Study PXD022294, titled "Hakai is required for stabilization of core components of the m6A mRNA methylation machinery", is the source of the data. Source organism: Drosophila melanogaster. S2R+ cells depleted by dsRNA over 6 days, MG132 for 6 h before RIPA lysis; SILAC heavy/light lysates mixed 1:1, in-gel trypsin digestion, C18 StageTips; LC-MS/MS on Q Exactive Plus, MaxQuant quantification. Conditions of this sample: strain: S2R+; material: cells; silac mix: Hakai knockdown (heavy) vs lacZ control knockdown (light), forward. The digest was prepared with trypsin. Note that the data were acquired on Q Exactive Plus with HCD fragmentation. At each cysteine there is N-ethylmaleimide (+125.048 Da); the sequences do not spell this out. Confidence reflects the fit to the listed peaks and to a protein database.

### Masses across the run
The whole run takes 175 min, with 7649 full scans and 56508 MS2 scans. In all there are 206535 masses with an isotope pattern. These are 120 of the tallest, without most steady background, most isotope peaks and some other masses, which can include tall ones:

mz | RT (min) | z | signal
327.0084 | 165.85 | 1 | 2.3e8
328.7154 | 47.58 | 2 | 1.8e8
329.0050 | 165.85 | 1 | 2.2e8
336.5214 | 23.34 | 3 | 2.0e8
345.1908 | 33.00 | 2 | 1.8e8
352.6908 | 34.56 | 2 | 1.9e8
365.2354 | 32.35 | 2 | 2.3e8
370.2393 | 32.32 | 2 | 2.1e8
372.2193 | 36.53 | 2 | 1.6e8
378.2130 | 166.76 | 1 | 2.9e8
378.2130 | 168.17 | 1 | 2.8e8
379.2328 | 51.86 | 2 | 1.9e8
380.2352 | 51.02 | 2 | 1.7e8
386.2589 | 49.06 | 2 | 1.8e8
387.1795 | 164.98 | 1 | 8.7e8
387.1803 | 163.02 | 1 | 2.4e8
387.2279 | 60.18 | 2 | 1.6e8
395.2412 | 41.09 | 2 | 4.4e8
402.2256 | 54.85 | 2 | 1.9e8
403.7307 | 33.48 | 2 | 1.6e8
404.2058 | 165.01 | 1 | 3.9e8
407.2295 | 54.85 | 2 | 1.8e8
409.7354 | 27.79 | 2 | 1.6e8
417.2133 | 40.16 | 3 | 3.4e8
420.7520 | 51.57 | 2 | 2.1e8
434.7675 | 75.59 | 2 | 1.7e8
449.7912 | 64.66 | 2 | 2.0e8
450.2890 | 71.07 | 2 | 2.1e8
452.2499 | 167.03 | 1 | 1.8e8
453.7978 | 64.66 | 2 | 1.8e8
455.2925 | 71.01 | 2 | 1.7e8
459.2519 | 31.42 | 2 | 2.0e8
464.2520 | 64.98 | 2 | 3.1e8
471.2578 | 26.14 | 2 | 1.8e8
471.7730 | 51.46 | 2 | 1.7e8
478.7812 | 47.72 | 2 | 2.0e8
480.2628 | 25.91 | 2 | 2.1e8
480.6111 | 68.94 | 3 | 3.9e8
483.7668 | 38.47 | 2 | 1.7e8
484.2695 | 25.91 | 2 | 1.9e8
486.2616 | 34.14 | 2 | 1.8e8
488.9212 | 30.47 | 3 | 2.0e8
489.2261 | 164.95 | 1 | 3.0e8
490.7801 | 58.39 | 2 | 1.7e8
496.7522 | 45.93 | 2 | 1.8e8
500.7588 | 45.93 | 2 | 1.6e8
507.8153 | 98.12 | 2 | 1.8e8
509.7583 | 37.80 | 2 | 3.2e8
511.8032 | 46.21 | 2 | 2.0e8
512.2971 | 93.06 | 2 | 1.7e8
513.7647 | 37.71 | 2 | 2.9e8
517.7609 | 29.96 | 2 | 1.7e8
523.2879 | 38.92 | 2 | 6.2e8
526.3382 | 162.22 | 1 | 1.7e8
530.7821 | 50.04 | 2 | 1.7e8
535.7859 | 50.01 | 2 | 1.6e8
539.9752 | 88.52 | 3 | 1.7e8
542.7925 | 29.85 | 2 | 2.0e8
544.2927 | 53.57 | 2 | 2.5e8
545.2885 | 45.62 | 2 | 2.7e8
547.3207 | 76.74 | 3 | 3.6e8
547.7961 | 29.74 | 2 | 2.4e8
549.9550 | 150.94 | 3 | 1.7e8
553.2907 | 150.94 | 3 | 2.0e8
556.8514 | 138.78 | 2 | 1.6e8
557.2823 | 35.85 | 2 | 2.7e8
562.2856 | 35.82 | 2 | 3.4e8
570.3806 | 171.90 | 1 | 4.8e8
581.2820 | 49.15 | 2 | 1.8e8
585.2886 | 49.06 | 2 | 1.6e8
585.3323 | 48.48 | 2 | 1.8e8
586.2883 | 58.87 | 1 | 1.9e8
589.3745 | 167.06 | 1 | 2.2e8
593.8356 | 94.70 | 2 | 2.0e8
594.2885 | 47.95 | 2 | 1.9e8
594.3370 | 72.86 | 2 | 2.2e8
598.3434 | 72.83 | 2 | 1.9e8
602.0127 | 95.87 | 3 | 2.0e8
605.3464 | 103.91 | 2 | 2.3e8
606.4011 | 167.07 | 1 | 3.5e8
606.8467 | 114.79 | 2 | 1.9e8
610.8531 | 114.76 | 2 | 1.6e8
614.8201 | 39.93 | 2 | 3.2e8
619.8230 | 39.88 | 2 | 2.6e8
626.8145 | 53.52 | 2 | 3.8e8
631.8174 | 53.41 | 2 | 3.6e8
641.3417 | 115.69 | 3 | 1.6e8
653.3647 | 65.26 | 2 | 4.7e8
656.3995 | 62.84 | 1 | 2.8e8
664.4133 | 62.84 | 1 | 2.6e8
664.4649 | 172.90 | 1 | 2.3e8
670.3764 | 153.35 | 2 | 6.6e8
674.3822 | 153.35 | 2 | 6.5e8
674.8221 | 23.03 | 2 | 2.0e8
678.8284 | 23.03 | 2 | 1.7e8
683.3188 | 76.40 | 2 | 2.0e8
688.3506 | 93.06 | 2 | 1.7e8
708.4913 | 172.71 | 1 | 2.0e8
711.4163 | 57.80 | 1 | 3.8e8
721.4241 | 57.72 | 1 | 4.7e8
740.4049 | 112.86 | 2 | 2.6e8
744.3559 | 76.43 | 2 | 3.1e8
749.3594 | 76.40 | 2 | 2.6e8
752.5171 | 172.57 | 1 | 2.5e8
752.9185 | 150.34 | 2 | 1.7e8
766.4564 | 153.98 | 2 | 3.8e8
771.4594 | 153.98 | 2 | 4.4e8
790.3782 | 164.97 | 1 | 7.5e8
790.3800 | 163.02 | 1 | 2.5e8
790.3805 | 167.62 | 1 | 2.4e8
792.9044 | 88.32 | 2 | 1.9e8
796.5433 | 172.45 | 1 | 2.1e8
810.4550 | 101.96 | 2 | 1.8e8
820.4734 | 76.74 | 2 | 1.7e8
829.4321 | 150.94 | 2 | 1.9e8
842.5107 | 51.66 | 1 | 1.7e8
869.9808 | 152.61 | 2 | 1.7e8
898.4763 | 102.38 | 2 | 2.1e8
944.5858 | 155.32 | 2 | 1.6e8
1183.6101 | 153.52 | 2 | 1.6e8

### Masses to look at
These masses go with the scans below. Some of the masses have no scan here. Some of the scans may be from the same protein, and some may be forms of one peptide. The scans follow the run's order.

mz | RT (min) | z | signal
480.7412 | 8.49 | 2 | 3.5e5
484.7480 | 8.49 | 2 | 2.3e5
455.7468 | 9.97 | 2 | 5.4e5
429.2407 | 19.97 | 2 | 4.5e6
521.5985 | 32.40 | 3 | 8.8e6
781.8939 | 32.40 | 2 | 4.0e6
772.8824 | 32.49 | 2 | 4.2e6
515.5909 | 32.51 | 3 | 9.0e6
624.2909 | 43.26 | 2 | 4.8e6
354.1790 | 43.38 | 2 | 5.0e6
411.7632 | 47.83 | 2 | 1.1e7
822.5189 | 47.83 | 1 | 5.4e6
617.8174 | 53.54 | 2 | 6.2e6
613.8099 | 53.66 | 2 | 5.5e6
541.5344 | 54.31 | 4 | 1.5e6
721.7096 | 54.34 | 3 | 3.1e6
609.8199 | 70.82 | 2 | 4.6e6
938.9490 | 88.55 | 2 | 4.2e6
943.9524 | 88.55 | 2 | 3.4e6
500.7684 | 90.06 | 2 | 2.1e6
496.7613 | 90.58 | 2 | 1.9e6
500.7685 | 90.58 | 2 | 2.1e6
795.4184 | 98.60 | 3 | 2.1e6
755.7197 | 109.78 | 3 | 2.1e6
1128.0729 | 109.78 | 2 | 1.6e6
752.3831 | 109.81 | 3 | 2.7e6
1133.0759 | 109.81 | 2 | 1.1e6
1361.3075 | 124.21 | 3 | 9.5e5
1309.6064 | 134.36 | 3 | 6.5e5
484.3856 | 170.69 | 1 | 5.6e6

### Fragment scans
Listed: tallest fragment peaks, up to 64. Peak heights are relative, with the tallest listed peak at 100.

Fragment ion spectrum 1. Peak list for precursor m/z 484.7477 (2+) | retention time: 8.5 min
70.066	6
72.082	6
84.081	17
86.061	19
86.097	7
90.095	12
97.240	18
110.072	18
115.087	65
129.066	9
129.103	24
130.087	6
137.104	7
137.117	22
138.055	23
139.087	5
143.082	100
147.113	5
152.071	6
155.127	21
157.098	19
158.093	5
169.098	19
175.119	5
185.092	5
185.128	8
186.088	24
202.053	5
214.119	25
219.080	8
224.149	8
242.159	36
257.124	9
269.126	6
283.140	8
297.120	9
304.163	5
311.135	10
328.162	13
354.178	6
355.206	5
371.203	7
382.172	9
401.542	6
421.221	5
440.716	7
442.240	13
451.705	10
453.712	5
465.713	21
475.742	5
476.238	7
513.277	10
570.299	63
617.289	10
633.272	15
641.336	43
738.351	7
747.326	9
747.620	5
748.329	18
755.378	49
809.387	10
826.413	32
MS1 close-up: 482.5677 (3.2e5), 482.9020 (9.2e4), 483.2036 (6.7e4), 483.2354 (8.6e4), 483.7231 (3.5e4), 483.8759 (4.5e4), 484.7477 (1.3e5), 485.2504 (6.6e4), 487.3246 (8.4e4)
Explained peaks: y1 155.13 | y3 355.21 | y4 442.24 | y5 513.28 | y6 570.30 | y7 641.34 | y8 755.38 | y9 826.41 | b2 143.08 | b3 214.12 | b4 328.16 | y1-H2O 137.12 | y8-NH3 738.35 | y9-NH3 809.39 | y10-NH3(2+) 440.72 | b4-NH3 311.14 | b5-NH3 382.17 | a2 115.09 | precursor-H2O(2+) 475.74 | precursor-NH3(2+) 476.24 | internal AG 129.07 | internal AN-CO 158.09 | internal AN 186.09 | internal AAN 257.12
Peptide: AAANAGASAEK(+8.01) - confident
Protein: GH07340p (Dmel\CG7556, Q9VWL4)

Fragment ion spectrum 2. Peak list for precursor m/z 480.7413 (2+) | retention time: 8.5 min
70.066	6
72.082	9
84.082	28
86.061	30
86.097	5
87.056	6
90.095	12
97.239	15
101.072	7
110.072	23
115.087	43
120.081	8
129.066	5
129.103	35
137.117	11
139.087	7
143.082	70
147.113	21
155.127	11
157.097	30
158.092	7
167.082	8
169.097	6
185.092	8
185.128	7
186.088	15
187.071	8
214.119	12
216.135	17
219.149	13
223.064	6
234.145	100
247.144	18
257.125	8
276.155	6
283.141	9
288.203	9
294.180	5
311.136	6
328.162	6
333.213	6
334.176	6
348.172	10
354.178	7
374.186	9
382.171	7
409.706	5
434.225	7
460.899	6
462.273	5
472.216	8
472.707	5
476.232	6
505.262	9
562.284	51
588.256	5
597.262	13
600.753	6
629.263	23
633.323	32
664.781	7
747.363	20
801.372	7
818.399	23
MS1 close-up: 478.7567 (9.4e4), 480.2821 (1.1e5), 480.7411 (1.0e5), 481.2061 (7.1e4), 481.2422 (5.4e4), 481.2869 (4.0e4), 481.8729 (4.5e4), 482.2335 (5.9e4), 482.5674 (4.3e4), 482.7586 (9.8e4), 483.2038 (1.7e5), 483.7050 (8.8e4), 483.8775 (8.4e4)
Relative to scan 1, the neutral mass is about 8.01 Da lighter. Recurring here: that scan's b2, b3 and b4. Moved by the same mass: scan 1's y1 to 147.11, y4 to 434.23, y5 to 505.26, y6 to 562.28, y7 to 633.32.
Explained peaks: y1 147.11 | y2 276.16 | y4 434.23 | y5 505.26 | y6 562.28 | y7 633.32 | y8 747.36 | y8(2+) 374.19 | y9 818.40 | y9(2+) 409.71 | b2 143.08 | b3 214.12 | b4 328.16 | y1-H2O 129.10 | y9-NH3 801.37 | b4-NH3 311.14 | b5-NH3 382.17 | b8-NH3 597.26 | a2 115.09 | internal AAN 257.13 | imm(K-NH3) 84.08 | imm(N) 87.06
Peptide: AAANAGASAEK - confident
Protein: GH07340p (Dmel\CG7556, Q9VWL4)

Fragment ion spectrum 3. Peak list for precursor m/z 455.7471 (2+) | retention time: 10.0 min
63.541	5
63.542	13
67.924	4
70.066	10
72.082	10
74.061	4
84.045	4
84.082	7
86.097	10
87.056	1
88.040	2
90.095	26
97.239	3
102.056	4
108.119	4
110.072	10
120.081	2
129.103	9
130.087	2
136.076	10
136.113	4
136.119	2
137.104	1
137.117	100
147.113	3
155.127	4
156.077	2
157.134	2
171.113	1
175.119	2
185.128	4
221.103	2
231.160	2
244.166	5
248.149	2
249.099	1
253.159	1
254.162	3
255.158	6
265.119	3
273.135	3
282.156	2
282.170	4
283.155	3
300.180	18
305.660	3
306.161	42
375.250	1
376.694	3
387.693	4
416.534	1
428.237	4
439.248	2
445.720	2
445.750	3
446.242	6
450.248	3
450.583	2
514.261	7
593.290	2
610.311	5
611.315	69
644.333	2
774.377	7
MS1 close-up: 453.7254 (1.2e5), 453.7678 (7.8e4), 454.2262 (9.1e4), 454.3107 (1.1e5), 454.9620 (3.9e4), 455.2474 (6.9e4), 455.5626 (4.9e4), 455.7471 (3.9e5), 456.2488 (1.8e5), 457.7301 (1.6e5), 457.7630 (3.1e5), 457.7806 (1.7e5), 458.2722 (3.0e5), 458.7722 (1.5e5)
Explained peaks: y1 185.13 | y6 514.26 | y7 611.32 | y7(2+) 306.16 | y8 774.38 | y8(2+) 387.69 | b2 300.18 | b2-H2O 282.17 | b2-NH3 283.16 | imm(P) 70.07 | imm(Y) 136.08
Peptide: K(+8.01)YPGGAGSR(+10.01) - fairly confident
Protein: GH07340p (Dmel\CG7556, Q9VWL4)

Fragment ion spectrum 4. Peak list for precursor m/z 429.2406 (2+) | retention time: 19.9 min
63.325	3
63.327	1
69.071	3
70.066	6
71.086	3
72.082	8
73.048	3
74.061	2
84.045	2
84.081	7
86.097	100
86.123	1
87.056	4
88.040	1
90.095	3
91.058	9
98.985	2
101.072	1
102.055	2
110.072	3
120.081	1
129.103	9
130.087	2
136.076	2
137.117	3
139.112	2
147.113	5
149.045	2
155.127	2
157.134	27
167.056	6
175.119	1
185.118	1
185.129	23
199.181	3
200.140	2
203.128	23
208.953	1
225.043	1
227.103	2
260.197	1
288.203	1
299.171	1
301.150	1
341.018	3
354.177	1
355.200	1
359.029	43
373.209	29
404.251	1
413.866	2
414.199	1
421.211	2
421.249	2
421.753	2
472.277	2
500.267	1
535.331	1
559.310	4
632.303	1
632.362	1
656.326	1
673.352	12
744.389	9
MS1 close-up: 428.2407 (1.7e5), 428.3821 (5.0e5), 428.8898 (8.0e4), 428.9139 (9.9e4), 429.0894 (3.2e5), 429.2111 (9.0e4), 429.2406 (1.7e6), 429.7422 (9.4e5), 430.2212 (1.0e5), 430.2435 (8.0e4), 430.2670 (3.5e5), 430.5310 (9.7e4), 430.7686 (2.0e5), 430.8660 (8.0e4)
Explained peaks: y1 147.11 | y3 373.21 | y4 472.28 | y5 559.31 | y6 673.35 | y7 744.39 | b2 185.13 | b3 299.17 | y1-H2O 129.10 | y1-NH3 130.09 | y3-H2O 355.20 | y6-NH3 656.33 | a2 157.13 | internal PE 227.10 | internal NSV 301.15 | imm(P) 70.07 | imm(V) 72.08 | imm(E-H2O) 84.05 | imm(K-NH3) 84.08 | imm(L/I) 86.10 | imm(N) 87.06 | imm(E) 102.06
Peptide: IANSVPEK - confident
Protein: GH07340p (Dmel\CG7556, Q9VWL4)

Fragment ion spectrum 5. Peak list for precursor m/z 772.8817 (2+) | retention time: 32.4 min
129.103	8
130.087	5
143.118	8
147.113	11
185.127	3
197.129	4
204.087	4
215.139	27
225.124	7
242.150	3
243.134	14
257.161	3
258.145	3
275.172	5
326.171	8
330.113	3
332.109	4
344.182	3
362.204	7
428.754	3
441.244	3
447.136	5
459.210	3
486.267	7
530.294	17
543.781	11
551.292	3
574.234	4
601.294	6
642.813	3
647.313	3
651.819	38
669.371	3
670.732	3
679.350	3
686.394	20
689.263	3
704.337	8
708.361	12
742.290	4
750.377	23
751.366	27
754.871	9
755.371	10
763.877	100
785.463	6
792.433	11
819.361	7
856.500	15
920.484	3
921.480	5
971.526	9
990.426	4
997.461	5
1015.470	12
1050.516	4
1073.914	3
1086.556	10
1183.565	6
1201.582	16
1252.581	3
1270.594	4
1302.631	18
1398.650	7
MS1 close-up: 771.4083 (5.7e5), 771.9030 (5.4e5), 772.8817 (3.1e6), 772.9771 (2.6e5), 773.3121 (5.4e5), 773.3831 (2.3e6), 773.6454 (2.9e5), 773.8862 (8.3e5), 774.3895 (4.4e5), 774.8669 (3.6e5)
Explained peaks: y1 147.11 | y2 275.17 | y3 362.20 | y5 530.29 | y6 686.39 | y7 785.46 | y8 856.50 | y8(2+) 428.75 | y9 971.53 | y9(2+) 486.27 | y10 1086.56 | y10(2+) 543.78 | y11 1201.58 | y11(2+) 601.29 | y12 1302.63 | y12(2+) 651.82 | y13(2+) 708.36 | b2 243.13 | b3 344.18 | b4 459.21 | b5 574.23 | b6 689.26 | b9 1015.47 | b11 1183.57 | b12 1270.59 | b13 1398.65 | y1-H2O 129.10 | y1-NH3 130.09 | y2-H2O 257.16 | y2-NH3 258.15 | y6-NH3 669.37 | y12-H2O(2+) 642.81 | b2-H2O 225.12 | b3-H2O 326.17 | b7-H2O 742.29 | b9-H2O 997.46 | b12-H2O 1252.58 | a2 215.14 | precursor-H2O(2+) 763.88 | internal TDD 332.11 | internal TDDD 447.14
Peptide: ELTDDDAVRPASQK - confident
Protein: GH07340p (Dmel\CG7556, Q9VWL4)

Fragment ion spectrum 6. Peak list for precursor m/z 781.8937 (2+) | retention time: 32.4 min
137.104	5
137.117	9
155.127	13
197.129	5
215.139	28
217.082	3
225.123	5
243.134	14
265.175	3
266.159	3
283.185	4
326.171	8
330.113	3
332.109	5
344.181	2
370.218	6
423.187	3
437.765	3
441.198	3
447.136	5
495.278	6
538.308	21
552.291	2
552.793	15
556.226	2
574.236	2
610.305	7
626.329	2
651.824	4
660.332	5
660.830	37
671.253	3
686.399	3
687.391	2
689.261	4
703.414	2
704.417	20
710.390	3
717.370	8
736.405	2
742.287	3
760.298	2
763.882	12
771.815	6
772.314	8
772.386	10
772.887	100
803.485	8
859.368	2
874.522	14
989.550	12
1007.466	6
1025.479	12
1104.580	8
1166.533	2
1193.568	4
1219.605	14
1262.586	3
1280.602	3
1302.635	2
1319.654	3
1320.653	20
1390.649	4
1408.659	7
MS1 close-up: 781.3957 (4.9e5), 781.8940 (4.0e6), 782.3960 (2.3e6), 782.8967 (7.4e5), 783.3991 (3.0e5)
Compared with scan 5, this peptide measures about 18.02 Da heavier. Recurring here: that scan's b2, b3, b5 and b6. Shifted by that mass, divided by the ion's charge: that scan's y6 to 704.42, y7 to 803.49, y8 to 874.52, y8(2+) to 437.77, y9 to 989.55.
Explained peaks: y1 155.13 | y2 283.19 | y3 370.22 | y5 538.31 | y6 704.42 | y7 803.49 | y8 874.52 | y8(2+) 437.77 | y9 989.55 | y9(2+) 495.28 | y10 1104.58 | y10(2+) 552.79 | y11 1219.61 | y11(2+) 610.31 | y12 1320.65 | y12(2+) 660.83 | y13(2+) 717.37 | b2 243.13 | b3 344.18 | b5 574.24 | b6 689.26 | b7 760.30 | b8 859.37 | b9 1025.48 | b11 1193.57 | b12 1280.60 | b13 1408.66 | y1-H2O 137.12 | y2-H2O 265.18 | y2-NH3 266.16 | y6-NH3 687.39 | y12-H2O 1302.64 | y12-H2O(2+) 651.82 | b2-H2O 225.12 | b3-H2O 326.17 | b4-H2O 441.20 | b5-H2O 556.23 | b6-H2O 671.25 | b7-H2O 742.29 | b9-H2O 1007.47 | b12-H2O 1262.59 | b13-H2O 1390.65 | a2 215.14 | precursor-H2O(2+) 772.89 | internal TD 217.08 | internal TDD 332.11 | internal TDDD 447.14
Peptide: ELTDDDAVR(+10.01)PASQK(+8.01) - confident
Protein: GH07340p (Dmel\CG7556, Q9VWL4)

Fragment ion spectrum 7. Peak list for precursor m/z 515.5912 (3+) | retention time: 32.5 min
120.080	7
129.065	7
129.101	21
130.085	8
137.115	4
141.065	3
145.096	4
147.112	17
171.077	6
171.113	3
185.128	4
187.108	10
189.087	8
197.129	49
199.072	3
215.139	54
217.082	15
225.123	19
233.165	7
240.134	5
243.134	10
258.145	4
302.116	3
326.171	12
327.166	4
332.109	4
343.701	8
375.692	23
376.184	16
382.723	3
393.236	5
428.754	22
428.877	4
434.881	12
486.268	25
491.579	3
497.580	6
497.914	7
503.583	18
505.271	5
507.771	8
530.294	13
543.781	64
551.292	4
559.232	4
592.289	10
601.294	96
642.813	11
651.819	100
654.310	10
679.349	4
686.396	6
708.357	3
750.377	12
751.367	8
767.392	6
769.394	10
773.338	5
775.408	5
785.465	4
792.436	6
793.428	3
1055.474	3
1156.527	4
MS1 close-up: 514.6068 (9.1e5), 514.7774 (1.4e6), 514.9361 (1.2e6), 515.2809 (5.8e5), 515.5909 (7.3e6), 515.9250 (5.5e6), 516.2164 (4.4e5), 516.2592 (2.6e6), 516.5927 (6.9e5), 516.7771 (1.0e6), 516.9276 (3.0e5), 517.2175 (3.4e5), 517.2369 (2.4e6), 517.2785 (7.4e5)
The same neutral mass as scan 5, in a different charge state and at about the same time. The peaks in common include scan 5's y6, y7, y8(2+), y9(2+), y10(2+), y11(2+), y12(2+) and y13(2+).
Explained peaks: y1 147.11 | y5 530.29 | y6 686.40 | y6(2+) 343.70 | y7 785.47 | y7(2+) 393.24 | y8(2+) 428.75 | y9(2+) 486.27 | y10(2+) 543.78 | y11(2+) 601.29 | y12(2+) 651.82 | y12(3+) 434.88 | y13(2+) 708.36 | b2 243.13 | b11(2+) 592.29 | y1-H2O 129.10 | y1-NH3 130.09 | y2-NH3 258.15 | y12-H2O(2+) 642.81 | b2-H2O 225.12 | b3-H2O 326.17 | a2 215.14 | internal AV 171.11 | internal TD-CO 189.09 | internal TD-H2O 199.07 | internal TD 217.08 | internal TDD 332.11
Peptide: ELTDDDAVRPASQK - confident
Protein: GH07340p (Dmel\CG7556, Q9VWL4)

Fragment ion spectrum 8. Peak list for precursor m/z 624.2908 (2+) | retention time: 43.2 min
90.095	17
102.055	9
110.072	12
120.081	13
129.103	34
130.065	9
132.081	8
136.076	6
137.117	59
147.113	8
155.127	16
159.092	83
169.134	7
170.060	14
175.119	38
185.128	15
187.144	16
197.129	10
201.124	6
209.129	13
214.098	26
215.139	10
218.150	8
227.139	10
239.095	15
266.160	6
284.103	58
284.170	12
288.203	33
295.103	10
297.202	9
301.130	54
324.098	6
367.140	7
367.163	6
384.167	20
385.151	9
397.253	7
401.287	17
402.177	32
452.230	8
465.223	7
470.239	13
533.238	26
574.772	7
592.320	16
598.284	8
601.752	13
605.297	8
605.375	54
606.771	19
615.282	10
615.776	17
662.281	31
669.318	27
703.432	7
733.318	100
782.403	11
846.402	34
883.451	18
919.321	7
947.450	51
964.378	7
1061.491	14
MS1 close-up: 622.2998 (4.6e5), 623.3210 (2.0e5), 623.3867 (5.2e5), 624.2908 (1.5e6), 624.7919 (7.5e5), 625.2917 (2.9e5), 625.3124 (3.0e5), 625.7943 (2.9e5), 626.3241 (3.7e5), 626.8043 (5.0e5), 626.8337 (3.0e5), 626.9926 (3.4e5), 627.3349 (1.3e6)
Explained peaks: y1 185.13 | y4 533.24 | y5 662.28 | y6 733.32 | y6(2+) 367.16 | y7 846.40 | y8 947.45 | y9 1061.49 | b2 301.13 | b3 402.18 | y5-CH4SO 598.28 | y6-CH4SO 669.32 | y7-CH4SO 782.40 | y8-CH4SO 883.45 | y8-H2O(2+) 465.22 | b2-NH3 284.10 | b3-H2O 384.17 | b3-NH3 385.15 | precursor-H2O(2+) 615.28 | precursor-NH3(2+) 615.78 | internal TI-CO 187.14 | internal TI-H2O 197.13 | internal TI 215.14 | imm(E) 102.06 | imm(W) 159.09
Peptide: WNTIAESM(+15.99)NR(+10.01) - confident
Protein: GH07340p (Dmel\CG7556, Q9VWL4)

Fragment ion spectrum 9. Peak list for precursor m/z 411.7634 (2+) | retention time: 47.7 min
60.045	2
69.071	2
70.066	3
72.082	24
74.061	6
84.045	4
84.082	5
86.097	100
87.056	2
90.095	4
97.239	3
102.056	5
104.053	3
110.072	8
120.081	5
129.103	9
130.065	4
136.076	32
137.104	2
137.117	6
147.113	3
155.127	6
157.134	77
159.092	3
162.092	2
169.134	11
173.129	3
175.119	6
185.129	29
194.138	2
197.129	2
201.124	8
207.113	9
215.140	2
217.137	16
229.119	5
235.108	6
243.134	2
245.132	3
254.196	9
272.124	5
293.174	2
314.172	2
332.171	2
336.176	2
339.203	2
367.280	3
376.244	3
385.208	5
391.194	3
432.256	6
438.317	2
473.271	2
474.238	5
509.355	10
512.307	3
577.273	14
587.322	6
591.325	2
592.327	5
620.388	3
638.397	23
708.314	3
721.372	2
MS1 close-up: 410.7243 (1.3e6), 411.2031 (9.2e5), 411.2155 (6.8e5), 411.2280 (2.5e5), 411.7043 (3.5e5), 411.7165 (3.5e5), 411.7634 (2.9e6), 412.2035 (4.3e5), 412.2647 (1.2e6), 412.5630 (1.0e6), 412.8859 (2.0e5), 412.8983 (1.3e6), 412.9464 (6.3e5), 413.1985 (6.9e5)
Explained peaks: y1 155.13 | y2 254.20 | y3 367.28 | y4 438.32 | y5 509.36 | y6 638.40 | y7(2+) 376.24 | b2 185.13 | b3 314.17 | b4 385.21 | y1-H2O 137.12 | y6-H2O 620.39 | a2 157.13 | internal LE-CO 215.14 | internal LE 243.13 | internal EAA 272.12 | imm(V) 72.08 | imm(E-H2O) 84.05 | imm(L/I) 86.10 | imm(E) 102.06
Peptide: ALEAAIVK(+8.01) - confident
Protein: GH07340p (Dmel\CG7556, Q9VWL4)

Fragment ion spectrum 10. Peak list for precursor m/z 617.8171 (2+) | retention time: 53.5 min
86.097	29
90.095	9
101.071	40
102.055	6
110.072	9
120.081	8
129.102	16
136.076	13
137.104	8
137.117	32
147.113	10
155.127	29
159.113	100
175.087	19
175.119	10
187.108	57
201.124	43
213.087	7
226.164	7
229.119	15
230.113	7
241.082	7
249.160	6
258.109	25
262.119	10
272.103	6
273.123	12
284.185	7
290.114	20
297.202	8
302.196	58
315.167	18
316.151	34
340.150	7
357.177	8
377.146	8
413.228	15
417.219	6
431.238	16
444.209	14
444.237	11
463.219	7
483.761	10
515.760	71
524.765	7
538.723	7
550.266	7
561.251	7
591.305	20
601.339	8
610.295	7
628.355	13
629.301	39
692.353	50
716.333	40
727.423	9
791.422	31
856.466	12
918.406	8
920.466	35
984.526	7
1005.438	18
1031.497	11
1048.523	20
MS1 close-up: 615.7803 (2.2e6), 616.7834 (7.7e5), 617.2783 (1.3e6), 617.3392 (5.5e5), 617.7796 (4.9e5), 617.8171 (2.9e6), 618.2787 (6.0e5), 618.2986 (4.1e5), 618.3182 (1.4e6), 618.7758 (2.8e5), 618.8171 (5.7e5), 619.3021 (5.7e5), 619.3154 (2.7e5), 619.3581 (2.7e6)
Explained peaks: y1 155.13 | y2 226.16 | y3 297.20 | y4 444.24 | y5 591.31 | y6 692.35 | y7 791.42 | y8 920.47 | y9 1048.52 | y9(2+) 524.77 | b2 187.11 | b3 315.17 | b4 444.21 | y1-H2O 137.12 | y6-CH4SO 628.36 | y7-CH4SO 727.42 | y8-CH4SO 856.47 | y9-CH4SO 984.53 | y9-NH3 1031.50 | y9-H2O(2+) 515.76 | a2 159.11 | internal VT 201.12 | internal EV 229.12 | internal QE-CO 230.11 | internal QE 258.11 | internal VQE 357.18 | imm(Q) 101.07 | imm(E) 102.06 | imm(F) 120.08
Peptide: SVQEVTFM(+15.99)AAK(+8.01) - confident
Protein: GH07340p (Dmel\CG7556, Q9VWL4)

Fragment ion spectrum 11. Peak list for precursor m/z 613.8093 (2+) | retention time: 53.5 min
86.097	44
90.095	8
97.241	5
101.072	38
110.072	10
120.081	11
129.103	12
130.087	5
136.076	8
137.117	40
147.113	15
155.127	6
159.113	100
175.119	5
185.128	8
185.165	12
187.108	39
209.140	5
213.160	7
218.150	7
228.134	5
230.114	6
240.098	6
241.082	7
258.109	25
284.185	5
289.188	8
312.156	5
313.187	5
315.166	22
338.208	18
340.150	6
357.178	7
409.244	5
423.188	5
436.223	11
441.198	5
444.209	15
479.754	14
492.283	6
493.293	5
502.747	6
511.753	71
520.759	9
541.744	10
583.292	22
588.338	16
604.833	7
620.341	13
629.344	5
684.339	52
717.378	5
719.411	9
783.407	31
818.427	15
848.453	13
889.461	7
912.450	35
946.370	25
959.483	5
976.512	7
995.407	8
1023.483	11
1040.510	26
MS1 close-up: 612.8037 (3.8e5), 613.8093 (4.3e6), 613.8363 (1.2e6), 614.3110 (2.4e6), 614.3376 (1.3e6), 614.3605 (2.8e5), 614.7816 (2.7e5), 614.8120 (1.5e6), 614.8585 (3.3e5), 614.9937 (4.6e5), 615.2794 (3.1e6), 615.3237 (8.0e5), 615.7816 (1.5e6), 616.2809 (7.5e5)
Against scan 10, the neutral mass is about 8.02 Da lighter. Shared peaks include scan 10's b2, b3 and b4. Moved by the same mass: that scan's y1 to 147.11, y2 to 218.15, y3 to 289.19, y4 to 436.22, y5 to 583.29.
Explained peaks: y1 147.11 | y2 218.15 | y3 289.19 | y4 436.22 | y5 583.29 | y6 684.34 | y7 783.41 | y8 912.45 | y9 1040.51 | y9(2+) 520.76 | b2 187.11 | b3 315.17 | b4 444.21 | y1-H2O 129.10 | y1-NH3 130.09 | y6-CH4SO 620.34 | y7-CH4SO 719.41 | y8-CH4SO 848.45 | y9-CH4SO 976.51 | y9-NH3 1023.48 | y9-H2O(2+) 511.75 | a2 159.11 | internal VQ 228.13 | internal QE-CO 230.11 | internal QE-H2O 240.10 | internal QE 258.11 | internal VQE 357.18 | imm(Q) 101.07 | imm(F) 120.08
Peptide: SVQEVTFM(+15.99)AAK - confident
Protein: GH07340p (Dmel\CG7556, Q9VWL4)

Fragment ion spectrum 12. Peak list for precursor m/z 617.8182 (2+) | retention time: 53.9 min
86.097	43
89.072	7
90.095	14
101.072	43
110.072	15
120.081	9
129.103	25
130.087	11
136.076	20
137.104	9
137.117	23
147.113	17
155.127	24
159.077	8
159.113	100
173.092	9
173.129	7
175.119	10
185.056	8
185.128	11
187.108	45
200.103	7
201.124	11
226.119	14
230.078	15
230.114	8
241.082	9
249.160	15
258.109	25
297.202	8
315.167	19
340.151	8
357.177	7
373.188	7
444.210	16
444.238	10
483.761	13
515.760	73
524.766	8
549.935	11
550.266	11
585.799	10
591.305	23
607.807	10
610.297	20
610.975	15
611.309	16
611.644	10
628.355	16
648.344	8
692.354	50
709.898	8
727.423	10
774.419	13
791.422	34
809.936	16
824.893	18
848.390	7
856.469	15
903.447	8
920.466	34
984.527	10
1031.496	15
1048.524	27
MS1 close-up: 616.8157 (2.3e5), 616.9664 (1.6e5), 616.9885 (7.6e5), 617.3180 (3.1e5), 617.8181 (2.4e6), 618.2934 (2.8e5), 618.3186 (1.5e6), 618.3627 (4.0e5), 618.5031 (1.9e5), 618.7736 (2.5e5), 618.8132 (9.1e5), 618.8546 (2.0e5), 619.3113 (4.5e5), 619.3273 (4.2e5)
Same precursor as scan 10 and at about the same time. Shared peaks include that scan's y3, y4, y5, y6, y7, y8, y9 and y9(2+).
Explained peaks: y1 155.13 | y3 297.20 | y4 444.24 | y5 591.31 | y6 692.35 | y7 791.42 | y8 920.47 | y9 1048.52 | y9(2+) 524.77 | b2 187.11 | b3 315.17 | b4 444.21 | y1-H2O 137.12 | y6-CH4SO 628.36 | y7-CH4SO 727.42 | y8-CH4SO 856.47 | y8-NH3 903.45 | y9-CH4SO 984.53 | y9-NH3 1031.50 | y9-H2O(2+) 515.76 | a2 159.11 | internal VT-CO 173.13 | internal VT 201.12 | internal QE-CO 230.11 | internal QE 258.11 | internal VQE 357.18 | imm(Q) 101.07 | imm(F) 120.08
Peptide: SVQEVTFM(+15.99)AAK(+8.01) - confident
Protein: GH07340p (Dmel\CG7556, Q9VWL4)

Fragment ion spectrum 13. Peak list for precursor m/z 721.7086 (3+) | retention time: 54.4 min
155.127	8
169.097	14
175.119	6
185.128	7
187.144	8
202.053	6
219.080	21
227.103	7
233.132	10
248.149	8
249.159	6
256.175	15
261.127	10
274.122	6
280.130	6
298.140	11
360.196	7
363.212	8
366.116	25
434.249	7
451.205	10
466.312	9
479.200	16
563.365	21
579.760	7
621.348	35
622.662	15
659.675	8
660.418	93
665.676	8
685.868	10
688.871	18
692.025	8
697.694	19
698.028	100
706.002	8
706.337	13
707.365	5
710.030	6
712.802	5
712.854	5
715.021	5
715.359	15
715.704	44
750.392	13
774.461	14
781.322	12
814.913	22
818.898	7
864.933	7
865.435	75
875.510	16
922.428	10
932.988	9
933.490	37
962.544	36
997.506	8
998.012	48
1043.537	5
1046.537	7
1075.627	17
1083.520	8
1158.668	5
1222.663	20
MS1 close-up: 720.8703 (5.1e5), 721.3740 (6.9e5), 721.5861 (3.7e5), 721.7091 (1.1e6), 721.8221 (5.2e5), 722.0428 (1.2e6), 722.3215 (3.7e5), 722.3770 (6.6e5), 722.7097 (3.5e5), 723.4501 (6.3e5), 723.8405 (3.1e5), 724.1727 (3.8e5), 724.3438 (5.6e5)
Explained peaks: y1 185.13 | y10(2+) 621.35 | y11(2+) 685.87 | y12(2+) 750.39 | y13(2+) 814.91 | y14(2+) 865.44 | y15(2+) 933.49 | y15(3+) 622.66 | y16(2+) 998.01 | y16(3+) 665.68 | y17(2+) 1046.54 | y17(3+) 698.03 | b2 169.10 | b3 298.14 | b4 434.25 | b8 922.43 | b14(2+) 818.90 | b3-H2O 280.13 | precursor-H2O(3+) 715.70 | internal PEK(+8.01) 363.21
Peptide: APEK(+8.01)TEEELR(+10.01)GYSQIQTR(+10.01) - confident
Protein: GH07340p (Dmel\CG7556, Q9VWL4)

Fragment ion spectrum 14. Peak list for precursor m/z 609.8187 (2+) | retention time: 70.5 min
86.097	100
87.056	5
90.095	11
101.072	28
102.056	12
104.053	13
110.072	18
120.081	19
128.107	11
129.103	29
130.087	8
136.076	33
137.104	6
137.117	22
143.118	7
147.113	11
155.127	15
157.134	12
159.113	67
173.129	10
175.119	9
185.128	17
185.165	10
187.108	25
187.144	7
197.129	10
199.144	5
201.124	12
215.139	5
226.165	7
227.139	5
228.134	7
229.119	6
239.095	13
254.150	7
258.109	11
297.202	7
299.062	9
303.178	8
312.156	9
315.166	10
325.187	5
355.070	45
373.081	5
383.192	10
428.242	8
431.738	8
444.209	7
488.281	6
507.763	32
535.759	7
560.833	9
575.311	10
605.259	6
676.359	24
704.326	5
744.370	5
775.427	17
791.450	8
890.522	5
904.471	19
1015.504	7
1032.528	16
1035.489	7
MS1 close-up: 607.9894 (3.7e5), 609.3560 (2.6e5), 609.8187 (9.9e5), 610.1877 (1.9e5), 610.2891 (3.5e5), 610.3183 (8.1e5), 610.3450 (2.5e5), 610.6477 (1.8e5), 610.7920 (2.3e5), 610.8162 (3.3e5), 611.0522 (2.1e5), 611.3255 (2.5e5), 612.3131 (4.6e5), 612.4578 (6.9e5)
Compared with scan 10, the neutral mass is about 16.00 Da lighter. Recurring here: that scan's b2, b3, b4, y1, y2 and y3. Shifted by that mass: scan 10's y4 to 428.24, y5 to 575.31, y6 to 676.36, y7 to 775.43, y8 to 904.47.
Explained peaks: y1 155.13 | y2 226.17 | y3 297.20 | y4 428.24 | y5 575.31 | y6 676.36 | y7 775.43 | y8 904.47 | y9 1032.53 | b2 187.11 | b3 315.17 | b4 444.21 | y1-H2O 137.12 | y9-NH3 1015.50 | y9-H2O(2+) 507.76 | a2 159.11 | imm(Q) 101.07 | imm(E) 102.06 | imm(M) 104.05 | imm(F) 120.08
Peptide: SVQEVTFMAAK(+8.01) - confident
Protein: GH07340p (Dmel\CG7556, Q9VWL4)

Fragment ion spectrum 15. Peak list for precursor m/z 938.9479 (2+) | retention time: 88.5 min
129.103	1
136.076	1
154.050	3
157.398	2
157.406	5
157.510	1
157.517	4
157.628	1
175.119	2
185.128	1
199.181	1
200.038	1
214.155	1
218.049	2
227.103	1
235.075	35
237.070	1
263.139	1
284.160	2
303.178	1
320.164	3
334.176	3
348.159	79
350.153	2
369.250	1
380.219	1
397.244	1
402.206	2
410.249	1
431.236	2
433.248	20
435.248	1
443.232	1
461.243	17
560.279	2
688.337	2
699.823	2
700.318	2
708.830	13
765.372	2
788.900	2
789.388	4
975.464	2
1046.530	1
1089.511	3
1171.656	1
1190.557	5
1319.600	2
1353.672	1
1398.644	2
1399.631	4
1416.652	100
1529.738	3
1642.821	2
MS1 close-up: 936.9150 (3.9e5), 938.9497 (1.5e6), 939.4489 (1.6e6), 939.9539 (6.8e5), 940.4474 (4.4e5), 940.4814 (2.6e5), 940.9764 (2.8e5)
Explained peaks: y1 175.12 | y2 303.18 | y3 431.24 | y4 560.28 | y5 688.34 | y6 789.39 | y7 975.46 | y8 1089.51 | y9 1190.56 | y10 1319.60 | y11 1416.65 | y11(2+) 708.83 | y12 1529.74 | y12(2+) 765.37 | y13 1642.82 | b2 235.08 | b3 348.16 | b4 461.24 | y11-H2O 1398.64 | y11-NH3 1399.63 | y11-H2O(2+) 699.82 | y11-NH3(2+) 700.32 | b3-CH4SO 284.16 | b4-CH4SO 397.24 | b4-H2O 443.23 | a3 320.16 | a4 433.25 | internal PE 227.10
Peptide: SM(+15.99)LIPETNWTQEQQR - confident
Protein: GH07340p (Dmel\CG7556, Q9VWL4)

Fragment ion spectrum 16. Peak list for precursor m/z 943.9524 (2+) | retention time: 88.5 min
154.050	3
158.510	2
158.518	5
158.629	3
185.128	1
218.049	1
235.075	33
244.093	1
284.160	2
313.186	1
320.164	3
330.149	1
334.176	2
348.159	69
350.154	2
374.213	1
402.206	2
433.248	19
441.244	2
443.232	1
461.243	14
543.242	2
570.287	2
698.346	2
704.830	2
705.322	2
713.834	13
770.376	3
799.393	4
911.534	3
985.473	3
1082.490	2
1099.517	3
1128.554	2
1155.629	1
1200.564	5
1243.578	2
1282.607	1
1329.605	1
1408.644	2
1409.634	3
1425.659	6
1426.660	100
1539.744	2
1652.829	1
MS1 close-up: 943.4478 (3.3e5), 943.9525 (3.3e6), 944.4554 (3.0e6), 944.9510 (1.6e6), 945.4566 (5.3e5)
Relative to scan 15, the neutral mass is about 10.01 Da heavier. Shared peaks include that scan's b2, b3 and b4. Shifted by that mass: scan 15's y1 to 185.13, y2 to 313.19, y3 to 441.24, y4 to 570.29, y5 to 698.35.
Explained peaks: y1 185.13 | y2 313.19 | y3 441.24 | y4 570.29 | y5 698.35 | y6 799.39 | y7 985.47 | y8 1099.52 | y9 1200.56 | y10 1329.61 | y11 1426.66 | y11(2+) 713.83 | y12 1539.74 | y12(2+) 770.38 | y13 1652.83 | b2 235.08 | b3 348.16 | b4 461.24 | y8-NH3 1082.49 | y11-H2O 1408.64 | y11-NH3 1409.63 | y11-H2O(2+) 704.83 | y11-NH3(2+) 705.32 | b3-CH4SO 284.16 | b3-H2O 330.15 | b4-H2O 443.23 | a3 320.16 | a4 433.25 | internal M(+15.99)LI 374.21
Peptide: SM(+15.99)LIPETNWTQEQQR(+10.01) - confident
Protein: GH07340p (Dmel\CG7556, Q9VWL4)

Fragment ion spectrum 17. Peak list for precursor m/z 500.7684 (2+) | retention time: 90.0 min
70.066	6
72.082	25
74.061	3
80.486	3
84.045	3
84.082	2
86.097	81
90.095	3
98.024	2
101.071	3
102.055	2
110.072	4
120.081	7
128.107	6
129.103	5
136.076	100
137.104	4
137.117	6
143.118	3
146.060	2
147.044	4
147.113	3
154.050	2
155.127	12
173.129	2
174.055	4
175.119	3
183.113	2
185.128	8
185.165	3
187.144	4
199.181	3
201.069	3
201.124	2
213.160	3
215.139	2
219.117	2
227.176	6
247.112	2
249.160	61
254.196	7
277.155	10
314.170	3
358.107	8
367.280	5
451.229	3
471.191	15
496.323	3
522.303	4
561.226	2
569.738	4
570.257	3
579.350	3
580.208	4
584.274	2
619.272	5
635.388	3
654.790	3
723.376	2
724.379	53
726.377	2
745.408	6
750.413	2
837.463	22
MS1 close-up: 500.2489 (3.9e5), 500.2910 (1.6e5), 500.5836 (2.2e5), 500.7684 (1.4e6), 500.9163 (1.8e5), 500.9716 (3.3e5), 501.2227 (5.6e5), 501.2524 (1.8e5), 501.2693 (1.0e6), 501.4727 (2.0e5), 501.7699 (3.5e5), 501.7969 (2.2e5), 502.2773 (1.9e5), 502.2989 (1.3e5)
Explained peaks: y1 155.13 | y2 254.20 | y3 367.28 | y4 496.32 | y5 724.38 | y6 837.46 | b2 277.16 | y1-H2O 137.12 | a2 249.16 | internal LV-CO 185.17 | internal LV 213.16 | internal CE 358.11 | internal LCE 471.19 | internal CELV 570.26 | internal LCEL 584.27 | imm(V) 72.08 | imm(E-H2O) 84.05 | imm(L/I) 86.10 | imm(E) 102.06 | imm(Y) 136.08
Peptide: YLCELVK(+8.01) - confident
Protein: GH07340p (Dmel\CG7556, Q9VWL4)

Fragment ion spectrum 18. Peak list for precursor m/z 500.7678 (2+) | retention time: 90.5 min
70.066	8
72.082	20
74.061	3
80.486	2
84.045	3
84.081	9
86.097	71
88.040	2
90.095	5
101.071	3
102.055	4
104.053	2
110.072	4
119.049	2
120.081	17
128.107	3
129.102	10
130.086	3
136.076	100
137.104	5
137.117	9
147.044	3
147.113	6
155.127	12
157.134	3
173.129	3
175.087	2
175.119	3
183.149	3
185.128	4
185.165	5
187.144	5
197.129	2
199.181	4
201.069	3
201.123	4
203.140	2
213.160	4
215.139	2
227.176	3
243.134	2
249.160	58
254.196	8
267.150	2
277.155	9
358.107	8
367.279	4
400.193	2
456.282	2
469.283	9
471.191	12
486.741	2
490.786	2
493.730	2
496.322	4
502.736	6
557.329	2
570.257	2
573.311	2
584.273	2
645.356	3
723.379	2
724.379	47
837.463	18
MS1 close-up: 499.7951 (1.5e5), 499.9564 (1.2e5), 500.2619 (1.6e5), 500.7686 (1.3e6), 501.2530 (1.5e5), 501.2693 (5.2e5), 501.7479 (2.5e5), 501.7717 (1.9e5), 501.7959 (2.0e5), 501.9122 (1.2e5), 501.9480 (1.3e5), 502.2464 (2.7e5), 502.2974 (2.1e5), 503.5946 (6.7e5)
Same precursor as scan 17. Shared peaks include that scan's b2, y1, y2, y3, y4, y5 and y6.
Explained peaks: y1 155.13 | y2 254.20 | y3 367.28 | y4 496.32 | y5 724.38 | y6 837.46 | b2 277.16 | y1-H2O 137.12 | a2 249.16 | internal LV-CO 185.17 | internal LV 213.16 | internal EL-CO 215.14 | internal EL 243.13 | internal CE 358.11 | internal LCE 471.19 | internal CELV 570.26 | internal LCEL 584.27 | imm(V) 72.08 | imm(E-H2O) 84.05 | imm(L/I) 86.10 | imm(E) 102.06 | imm(Y) 136.08
Peptide: YLCELVK(+8.01) - confident
Protein: GH07340p (Dmel\CG7556, Q9VWL4)

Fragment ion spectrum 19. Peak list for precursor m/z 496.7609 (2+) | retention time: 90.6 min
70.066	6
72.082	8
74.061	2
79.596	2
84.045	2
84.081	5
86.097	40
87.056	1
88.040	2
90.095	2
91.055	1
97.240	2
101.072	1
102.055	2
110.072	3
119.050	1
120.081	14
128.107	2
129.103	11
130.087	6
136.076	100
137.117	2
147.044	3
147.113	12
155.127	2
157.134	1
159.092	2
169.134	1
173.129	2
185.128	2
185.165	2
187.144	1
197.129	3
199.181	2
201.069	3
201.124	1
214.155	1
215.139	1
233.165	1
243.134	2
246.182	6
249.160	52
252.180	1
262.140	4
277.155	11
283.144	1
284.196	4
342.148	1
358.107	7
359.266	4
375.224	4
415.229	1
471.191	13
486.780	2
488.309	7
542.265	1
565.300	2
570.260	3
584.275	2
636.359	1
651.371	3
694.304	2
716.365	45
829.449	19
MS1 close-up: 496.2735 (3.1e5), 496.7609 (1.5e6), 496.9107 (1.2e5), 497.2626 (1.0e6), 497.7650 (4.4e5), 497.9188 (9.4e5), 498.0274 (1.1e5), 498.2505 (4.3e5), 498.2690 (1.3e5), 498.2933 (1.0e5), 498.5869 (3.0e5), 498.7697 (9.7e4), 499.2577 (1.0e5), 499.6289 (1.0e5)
Relative to scan 18, this peptide measures about 8.01 Da lighter. Recurring here: scan 18's b2. Shifted by that mass: scan 18's y1 to 147.11, y2 to 246.18, y3 to 359.27, y4 to 488.31, y5 to 716.37.
Explained peaks: y1 147.11 | y2 246.18 | y3 359.27 | y4 488.31 | y5 716.37 | y6 829.45 | y6(2+) 415.23 | b2 277.16 | y1-H2O 129.10 | y1-NH3 130.09 | a2 249.16 | internal EL-CO 215.14 | internal EL 243.13 | internal LC 342.15 | internal CE 358.11 | internal LCE 471.19 | internal CELV 570.26 | internal LCEL 584.28 | imm(V) 72.08 | imm(E-H2O) 84.05 | imm(K-NH3) 84.08 | imm(L/I) 86.10 | imm(E) 102.06 | imm(Y) 136.08
Peptide: YLCELVK - confident
Protein: GH07340p (Dmel\CG7556, Q9VWL4)

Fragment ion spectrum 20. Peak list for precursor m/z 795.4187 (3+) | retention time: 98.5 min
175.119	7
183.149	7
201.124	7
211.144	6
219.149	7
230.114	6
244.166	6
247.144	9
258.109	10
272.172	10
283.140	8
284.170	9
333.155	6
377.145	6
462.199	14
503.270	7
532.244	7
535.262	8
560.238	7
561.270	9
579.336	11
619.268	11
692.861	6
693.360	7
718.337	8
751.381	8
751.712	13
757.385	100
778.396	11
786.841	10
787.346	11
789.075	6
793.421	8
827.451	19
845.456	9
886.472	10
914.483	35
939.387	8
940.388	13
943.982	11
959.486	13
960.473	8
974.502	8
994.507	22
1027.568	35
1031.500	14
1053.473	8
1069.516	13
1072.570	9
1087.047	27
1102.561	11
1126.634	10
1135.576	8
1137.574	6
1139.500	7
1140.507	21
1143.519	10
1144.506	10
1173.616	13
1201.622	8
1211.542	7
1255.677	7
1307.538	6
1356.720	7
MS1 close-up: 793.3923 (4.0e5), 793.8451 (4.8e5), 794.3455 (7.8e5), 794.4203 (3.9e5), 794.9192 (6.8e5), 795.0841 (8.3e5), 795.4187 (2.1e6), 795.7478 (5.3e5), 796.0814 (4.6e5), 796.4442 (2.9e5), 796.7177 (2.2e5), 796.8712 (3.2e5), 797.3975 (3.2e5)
Explained peaks: y7 845.46 | y8 974.50 | y9 1102.56 | y10 1201.62 | y14(2+) 793.42 | y16(2+) 886.47 | y17(2+) 943.98 | y18(2+) 994.51 | y20(2+) 1087.05 | y21(2+) 1135.58 | y21(3+) 757.39 | b2 211.14 | b11 1069.52 | y7-H2O 827.45 | a2 183.15 | precursor-H2O(3+) 789.08 | internal PGQ 283.14
Peptide: IPGQTDSVAEALVQESQQAQRK picked at isotope +1 - confident
Protein: GH07340p (Dmel\CG7556, Q9VWL4)

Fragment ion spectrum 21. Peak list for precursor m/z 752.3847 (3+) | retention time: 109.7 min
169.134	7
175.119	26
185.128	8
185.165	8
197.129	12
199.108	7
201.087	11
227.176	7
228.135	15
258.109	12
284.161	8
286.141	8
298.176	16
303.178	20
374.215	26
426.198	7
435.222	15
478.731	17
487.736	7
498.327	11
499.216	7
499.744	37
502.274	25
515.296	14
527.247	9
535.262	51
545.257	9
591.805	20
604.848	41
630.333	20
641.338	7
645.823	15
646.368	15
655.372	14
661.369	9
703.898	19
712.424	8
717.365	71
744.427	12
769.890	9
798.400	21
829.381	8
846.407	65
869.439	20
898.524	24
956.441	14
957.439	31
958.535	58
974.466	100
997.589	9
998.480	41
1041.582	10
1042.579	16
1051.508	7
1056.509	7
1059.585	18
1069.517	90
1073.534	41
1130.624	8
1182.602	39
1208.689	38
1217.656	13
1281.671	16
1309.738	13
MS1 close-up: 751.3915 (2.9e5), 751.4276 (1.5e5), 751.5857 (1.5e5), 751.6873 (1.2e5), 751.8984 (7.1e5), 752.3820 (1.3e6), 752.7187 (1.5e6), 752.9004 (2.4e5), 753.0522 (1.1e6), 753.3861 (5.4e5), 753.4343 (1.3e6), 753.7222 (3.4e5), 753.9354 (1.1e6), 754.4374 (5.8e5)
Explained peaks: y1 175.12 | y2 303.18 | y3 374.22 | y4 502.27 | y5 630.33 | y6 717.37 | y7 846.41 | y8 974.47 | y8(2+) 487.74 | y9 1073.53 | b8 798.40 | b9 869.44 | b10 998.48 | b11 1069.52 | b12 1182.60 | b13 1281.67 | y7-NH3 829.38 | y8-NH3 957.44 | y8-H2O(2+) 478.73 | y9-NH3 1056.51 | b11-H2O 1051.51 | internal AL 185.13 | internal AE 201.09 | internal VQ 228.14 | internal QE 258.11 | internal PGQTD 499.22
Peptide: IPGQTDSVAEALVQESQQAQR - confident
Protein: GH07340p (Dmel\CG7556, Q9VWL4)

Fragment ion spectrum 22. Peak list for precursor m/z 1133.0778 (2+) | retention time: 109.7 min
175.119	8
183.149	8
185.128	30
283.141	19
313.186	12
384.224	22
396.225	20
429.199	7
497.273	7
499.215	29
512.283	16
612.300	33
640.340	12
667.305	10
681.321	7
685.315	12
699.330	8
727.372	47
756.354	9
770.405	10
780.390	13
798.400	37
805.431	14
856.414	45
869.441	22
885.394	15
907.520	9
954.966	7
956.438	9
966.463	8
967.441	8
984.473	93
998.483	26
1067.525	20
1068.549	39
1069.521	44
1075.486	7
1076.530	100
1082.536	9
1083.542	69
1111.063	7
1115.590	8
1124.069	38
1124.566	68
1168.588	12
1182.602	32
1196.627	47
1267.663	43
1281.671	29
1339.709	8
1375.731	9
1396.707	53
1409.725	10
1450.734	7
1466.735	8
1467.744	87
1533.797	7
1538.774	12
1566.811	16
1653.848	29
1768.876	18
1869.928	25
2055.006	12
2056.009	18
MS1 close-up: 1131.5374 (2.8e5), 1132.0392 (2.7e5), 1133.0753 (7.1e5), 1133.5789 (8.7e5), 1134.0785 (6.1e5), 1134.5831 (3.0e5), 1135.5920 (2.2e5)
Compared with scan 21, this peptide measures about 10.01 Da heavier. Shared peaks include that scan's b8, b9, b10, b11, b12 and b13. Shifted by that mass: scan 21's y1 to 185.13, y2 to 313.19, y3 to 384.22, y4 to 512.28, y5 to 640.34.
Explained peaks: y1 185.13 | y2 313.19 | y3 384.22 | y4 512.28 | y5 640.34 | y6 727.37 | y7 856.41 | y8 984.47 | y9 1083.54 | y10 1196.63 | y11 1267.66 | y12 1396.71 | y13 1467.74 | y14 1566.81 | y15 1653.85 | y16 1768.88 | y17 1869.93 | y19 2055.01 | y20(2+) 1076.53 | b4 396.23 | b5 497.27 | b6 612.30 | b7 699.33 | b8 798.40 | b9 869.44 | b10 998.48 | b11 1069.52 | b12 1182.60 | b13 1281.67 | b14 1409.73 | b15 1538.77 | y8-H2O 966.46 | y8-NH3 967.44 | y20-H2O(2+) 1067.53 | b7-H2O 681.32 | b8-H2O 780.39 | a2 183.15 | a8 770.41 | precursor-H2O(2+) 1124.07 | precursor-NH3(2+) 1124.57 | internal PGQ 283.14 | internal PGQTD 499.22 | y19+i 2056.01
Peptide: IPGQTDSVAEALVQESQQAQR(+10.01) - confident
Protein: GH07340p (Dmel\CG7556, Q9VWL4)

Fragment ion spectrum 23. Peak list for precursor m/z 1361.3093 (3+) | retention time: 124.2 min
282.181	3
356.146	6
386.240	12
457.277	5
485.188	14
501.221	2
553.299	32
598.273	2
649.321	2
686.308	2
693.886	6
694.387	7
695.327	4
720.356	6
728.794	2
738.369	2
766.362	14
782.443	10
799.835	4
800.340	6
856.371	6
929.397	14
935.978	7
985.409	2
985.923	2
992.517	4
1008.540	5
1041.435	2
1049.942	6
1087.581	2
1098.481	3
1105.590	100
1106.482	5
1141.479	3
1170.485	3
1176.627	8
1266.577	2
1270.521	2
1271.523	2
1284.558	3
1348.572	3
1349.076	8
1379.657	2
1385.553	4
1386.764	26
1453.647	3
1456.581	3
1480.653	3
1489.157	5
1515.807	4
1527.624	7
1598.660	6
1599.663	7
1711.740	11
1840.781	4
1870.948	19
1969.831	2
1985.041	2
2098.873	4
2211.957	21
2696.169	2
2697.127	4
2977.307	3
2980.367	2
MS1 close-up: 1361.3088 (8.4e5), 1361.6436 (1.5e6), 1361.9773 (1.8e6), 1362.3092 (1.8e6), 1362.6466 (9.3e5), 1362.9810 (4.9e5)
Explained peaks: y4 386.24 | y5 457.28 | y8 782.44 | y10 1008.54 | y11 1105.59 | y11(2+) 553.30 | y12 1176.63 | y14 1386.76 | y14(2+) 693.89 | y15 1515.81 | y18 1870.95 | y18(2+) 935.98 | y19(2+) 992.52 | b6 686.31 | b8 929.40 | b10 1141.48 | b11 1270.52 | b12 1385.55 | b13 1456.58 | b13(2+) 728.79 | b14 1527.62 | b15 1598.66 | b15(2+) 799.84 | b16 1711.74 | b16(2+) 856.37 | b17 1840.78 | b18 1969.83 | b18(2+) 985.41 | b19 2098.87 | b19(2+) 1049.94 | b20 2211.96 | b20(2+) 1106.48 | b24(2+) 1348.57 | b26(2+) 1453.65 | b27 2977.31 | b27(2+) 1489.16 | y11-H2O 1087.58 | b19-NH3(2+) 1041.44 | b27-NH3(2+) 1480.65 | internal PLA 282.18 | internal PEE 356.15 | internal PEEE 485.19 | internal IEEE 501.22 | internal PPEPEV 649.32 | internal PEEEPL 695.33 | y14(2+)+i 694.39 | b15(2+)+i 800.34 | b11+i 1271.52 | b24(2+)+i 1349.08 | b15+i 1599.66
Peptide: RAEEEANEPDEDAAAIEEELPEEEPLAPPEPEVAPAAK - confident
Protein: GH07340p (Dmel\CG7556, Q9VWL4)

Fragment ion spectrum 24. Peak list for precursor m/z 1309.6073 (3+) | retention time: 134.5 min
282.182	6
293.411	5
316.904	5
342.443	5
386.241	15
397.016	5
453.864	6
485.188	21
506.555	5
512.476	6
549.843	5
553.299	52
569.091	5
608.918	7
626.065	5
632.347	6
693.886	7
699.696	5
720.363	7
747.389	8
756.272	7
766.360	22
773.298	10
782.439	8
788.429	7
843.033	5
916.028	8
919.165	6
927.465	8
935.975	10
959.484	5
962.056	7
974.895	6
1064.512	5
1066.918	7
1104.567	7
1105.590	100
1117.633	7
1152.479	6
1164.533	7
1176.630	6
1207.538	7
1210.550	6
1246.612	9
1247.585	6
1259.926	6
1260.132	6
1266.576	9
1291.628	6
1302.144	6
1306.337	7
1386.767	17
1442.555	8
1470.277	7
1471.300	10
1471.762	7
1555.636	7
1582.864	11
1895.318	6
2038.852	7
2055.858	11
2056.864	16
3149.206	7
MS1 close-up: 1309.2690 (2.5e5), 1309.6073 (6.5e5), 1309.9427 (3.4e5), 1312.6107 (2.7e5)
Explained peaks: y4 386.24 | y8 782.44 | y11 1105.59 | y11(2+) 553.30 | y12 1176.63 | y14 1386.77 | y14(2+) 693.89 | y18(2+) 935.98 | b7 773.30 | b14 1442.56 | b15 1555.64 | b19 2055.86 | y18-NH3(2+) 927.47 | b7-NH3 756.27 | internal PLA 282.18 | internal PEEE 485.19 | b19+i 2056.86
Peptide: AEEEANEPDEDAAAIEEELPEEEPLAPPEPEVAPAAK picked at isotope +1 - fairly confident
Protein: GH07340p (Dmel\CG7556, Q9VWL4)

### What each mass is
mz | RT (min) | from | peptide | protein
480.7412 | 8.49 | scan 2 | AAANAGASAEK | GH07340p (Q9VWL4)
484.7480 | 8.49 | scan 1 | AAANAGASAEK(+8.01) | GH07340p (Q9VWL4)
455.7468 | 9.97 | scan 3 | K(+8.01)YPGGAGSR(+10.01) | GH07340p (Q9VWL4)
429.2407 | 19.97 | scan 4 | IANSVPEK | GH07340p (Q9VWL4)
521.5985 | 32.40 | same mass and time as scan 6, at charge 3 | ELTDDDAVR(+10.01)PASQK(+8.01) | GH07340p (Q9VWL4)
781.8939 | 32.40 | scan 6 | ELTDDDAVR(+10.01)PASQK(+8.01) | GH07340p (Q9VWL4)
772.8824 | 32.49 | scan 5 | ELTDDDAVRPASQK | GH07340p (Q9VWL4)
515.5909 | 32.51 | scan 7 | ELTDDDAVRPASQK | GH07340p (Q9VWL4)
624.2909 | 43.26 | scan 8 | WNTIAESM(+15.99)NR(+10.01) | GH07340p (Q9VWL4)
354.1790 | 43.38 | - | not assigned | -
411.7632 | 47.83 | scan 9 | ALEAAIVK(+8.01) | GH07340p (Q9VWL4)
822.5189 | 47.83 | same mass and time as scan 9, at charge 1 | ALEAAIVK(+8.01) | GH07340p (Q9VWL4)
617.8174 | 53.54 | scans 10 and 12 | SVQEVTFM(+15.99)AAK(+8.01) | GH07340p (Q9VWL4)
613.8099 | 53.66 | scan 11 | SVQEVTFM(+15.99)AAK | GH07340p (Q9VWL4)
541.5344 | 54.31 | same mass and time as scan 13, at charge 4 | APEK(+8.01)TEEELR(+10.01)GYSQIQTR(+10.01) | GH07340p (Q9VWL4)
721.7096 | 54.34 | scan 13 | APEK(+8.01)TEEELR(+10.01)GYSQIQTR(+10.01) | GH07340p (Q9VWL4)
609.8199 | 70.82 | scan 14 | SVQEVTFMAAK(+8.01) | GH07340p (Q9VWL4)
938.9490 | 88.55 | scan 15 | SM(+15.99)LIPETNWTQEQQR | GH07340p (Q9VWL4)
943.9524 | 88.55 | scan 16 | SM(+15.99)LIPETNWTQEQQR(+10.01) | GH07340p (Q9VWL4)
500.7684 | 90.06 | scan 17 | YLCELVK(+8.01) | GH07340p (Q9VWL4)
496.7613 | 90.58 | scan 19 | YLCELVK | GH07340p (Q9VWL4)
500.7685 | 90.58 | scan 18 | YLCELVK(+8.01) | GH07340p (Q9VWL4)
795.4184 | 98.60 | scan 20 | IPGQTDSVAEALVQESQQAQRK picked at isotope +1 | GH07340p (Q9VWL4)
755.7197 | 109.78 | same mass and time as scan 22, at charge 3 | IPGQTDSVAEALVQESQQAQR(+10.01) | GH07340p (Q9VWL4)
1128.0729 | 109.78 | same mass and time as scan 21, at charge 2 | IPGQTDSVAEALVQESQQAQR | GH07340p (Q9VWL4)
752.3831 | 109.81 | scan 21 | IPGQTDSVAEALVQESQQAQR | GH07340p (Q9VWL4)
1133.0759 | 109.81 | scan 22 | IPGQTDSVAEALVQESQQAQR(+10.01) | GH07340p (Q9VWL4)
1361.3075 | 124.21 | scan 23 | RAEEEANEPDEDAAAIEEELPEEEPLAPPEPEVAPAAK | GH07340p (Q9VWL4)
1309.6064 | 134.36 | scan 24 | AEEEANEPDEDAAAIEEELPEEEPLAPPEPEVAPAAK picked at isotope +1 | GH07340p (Q9VWL4)
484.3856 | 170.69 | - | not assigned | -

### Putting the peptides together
- Scans 1, 2, 3, 4, 5, 6, 7, 8, 9, 10, 11, 12, 13, 14, 15, 16, 17, 18, 19, 20, 21, 22, 23 and 24: 14 peptides of GH07340p (Dmel\CG7556, Q9VWL4). These scans cover residues 265-296, 318-347, 355-376, 382-415, 428-435, 446-452 and 456-493 of its 522 residues.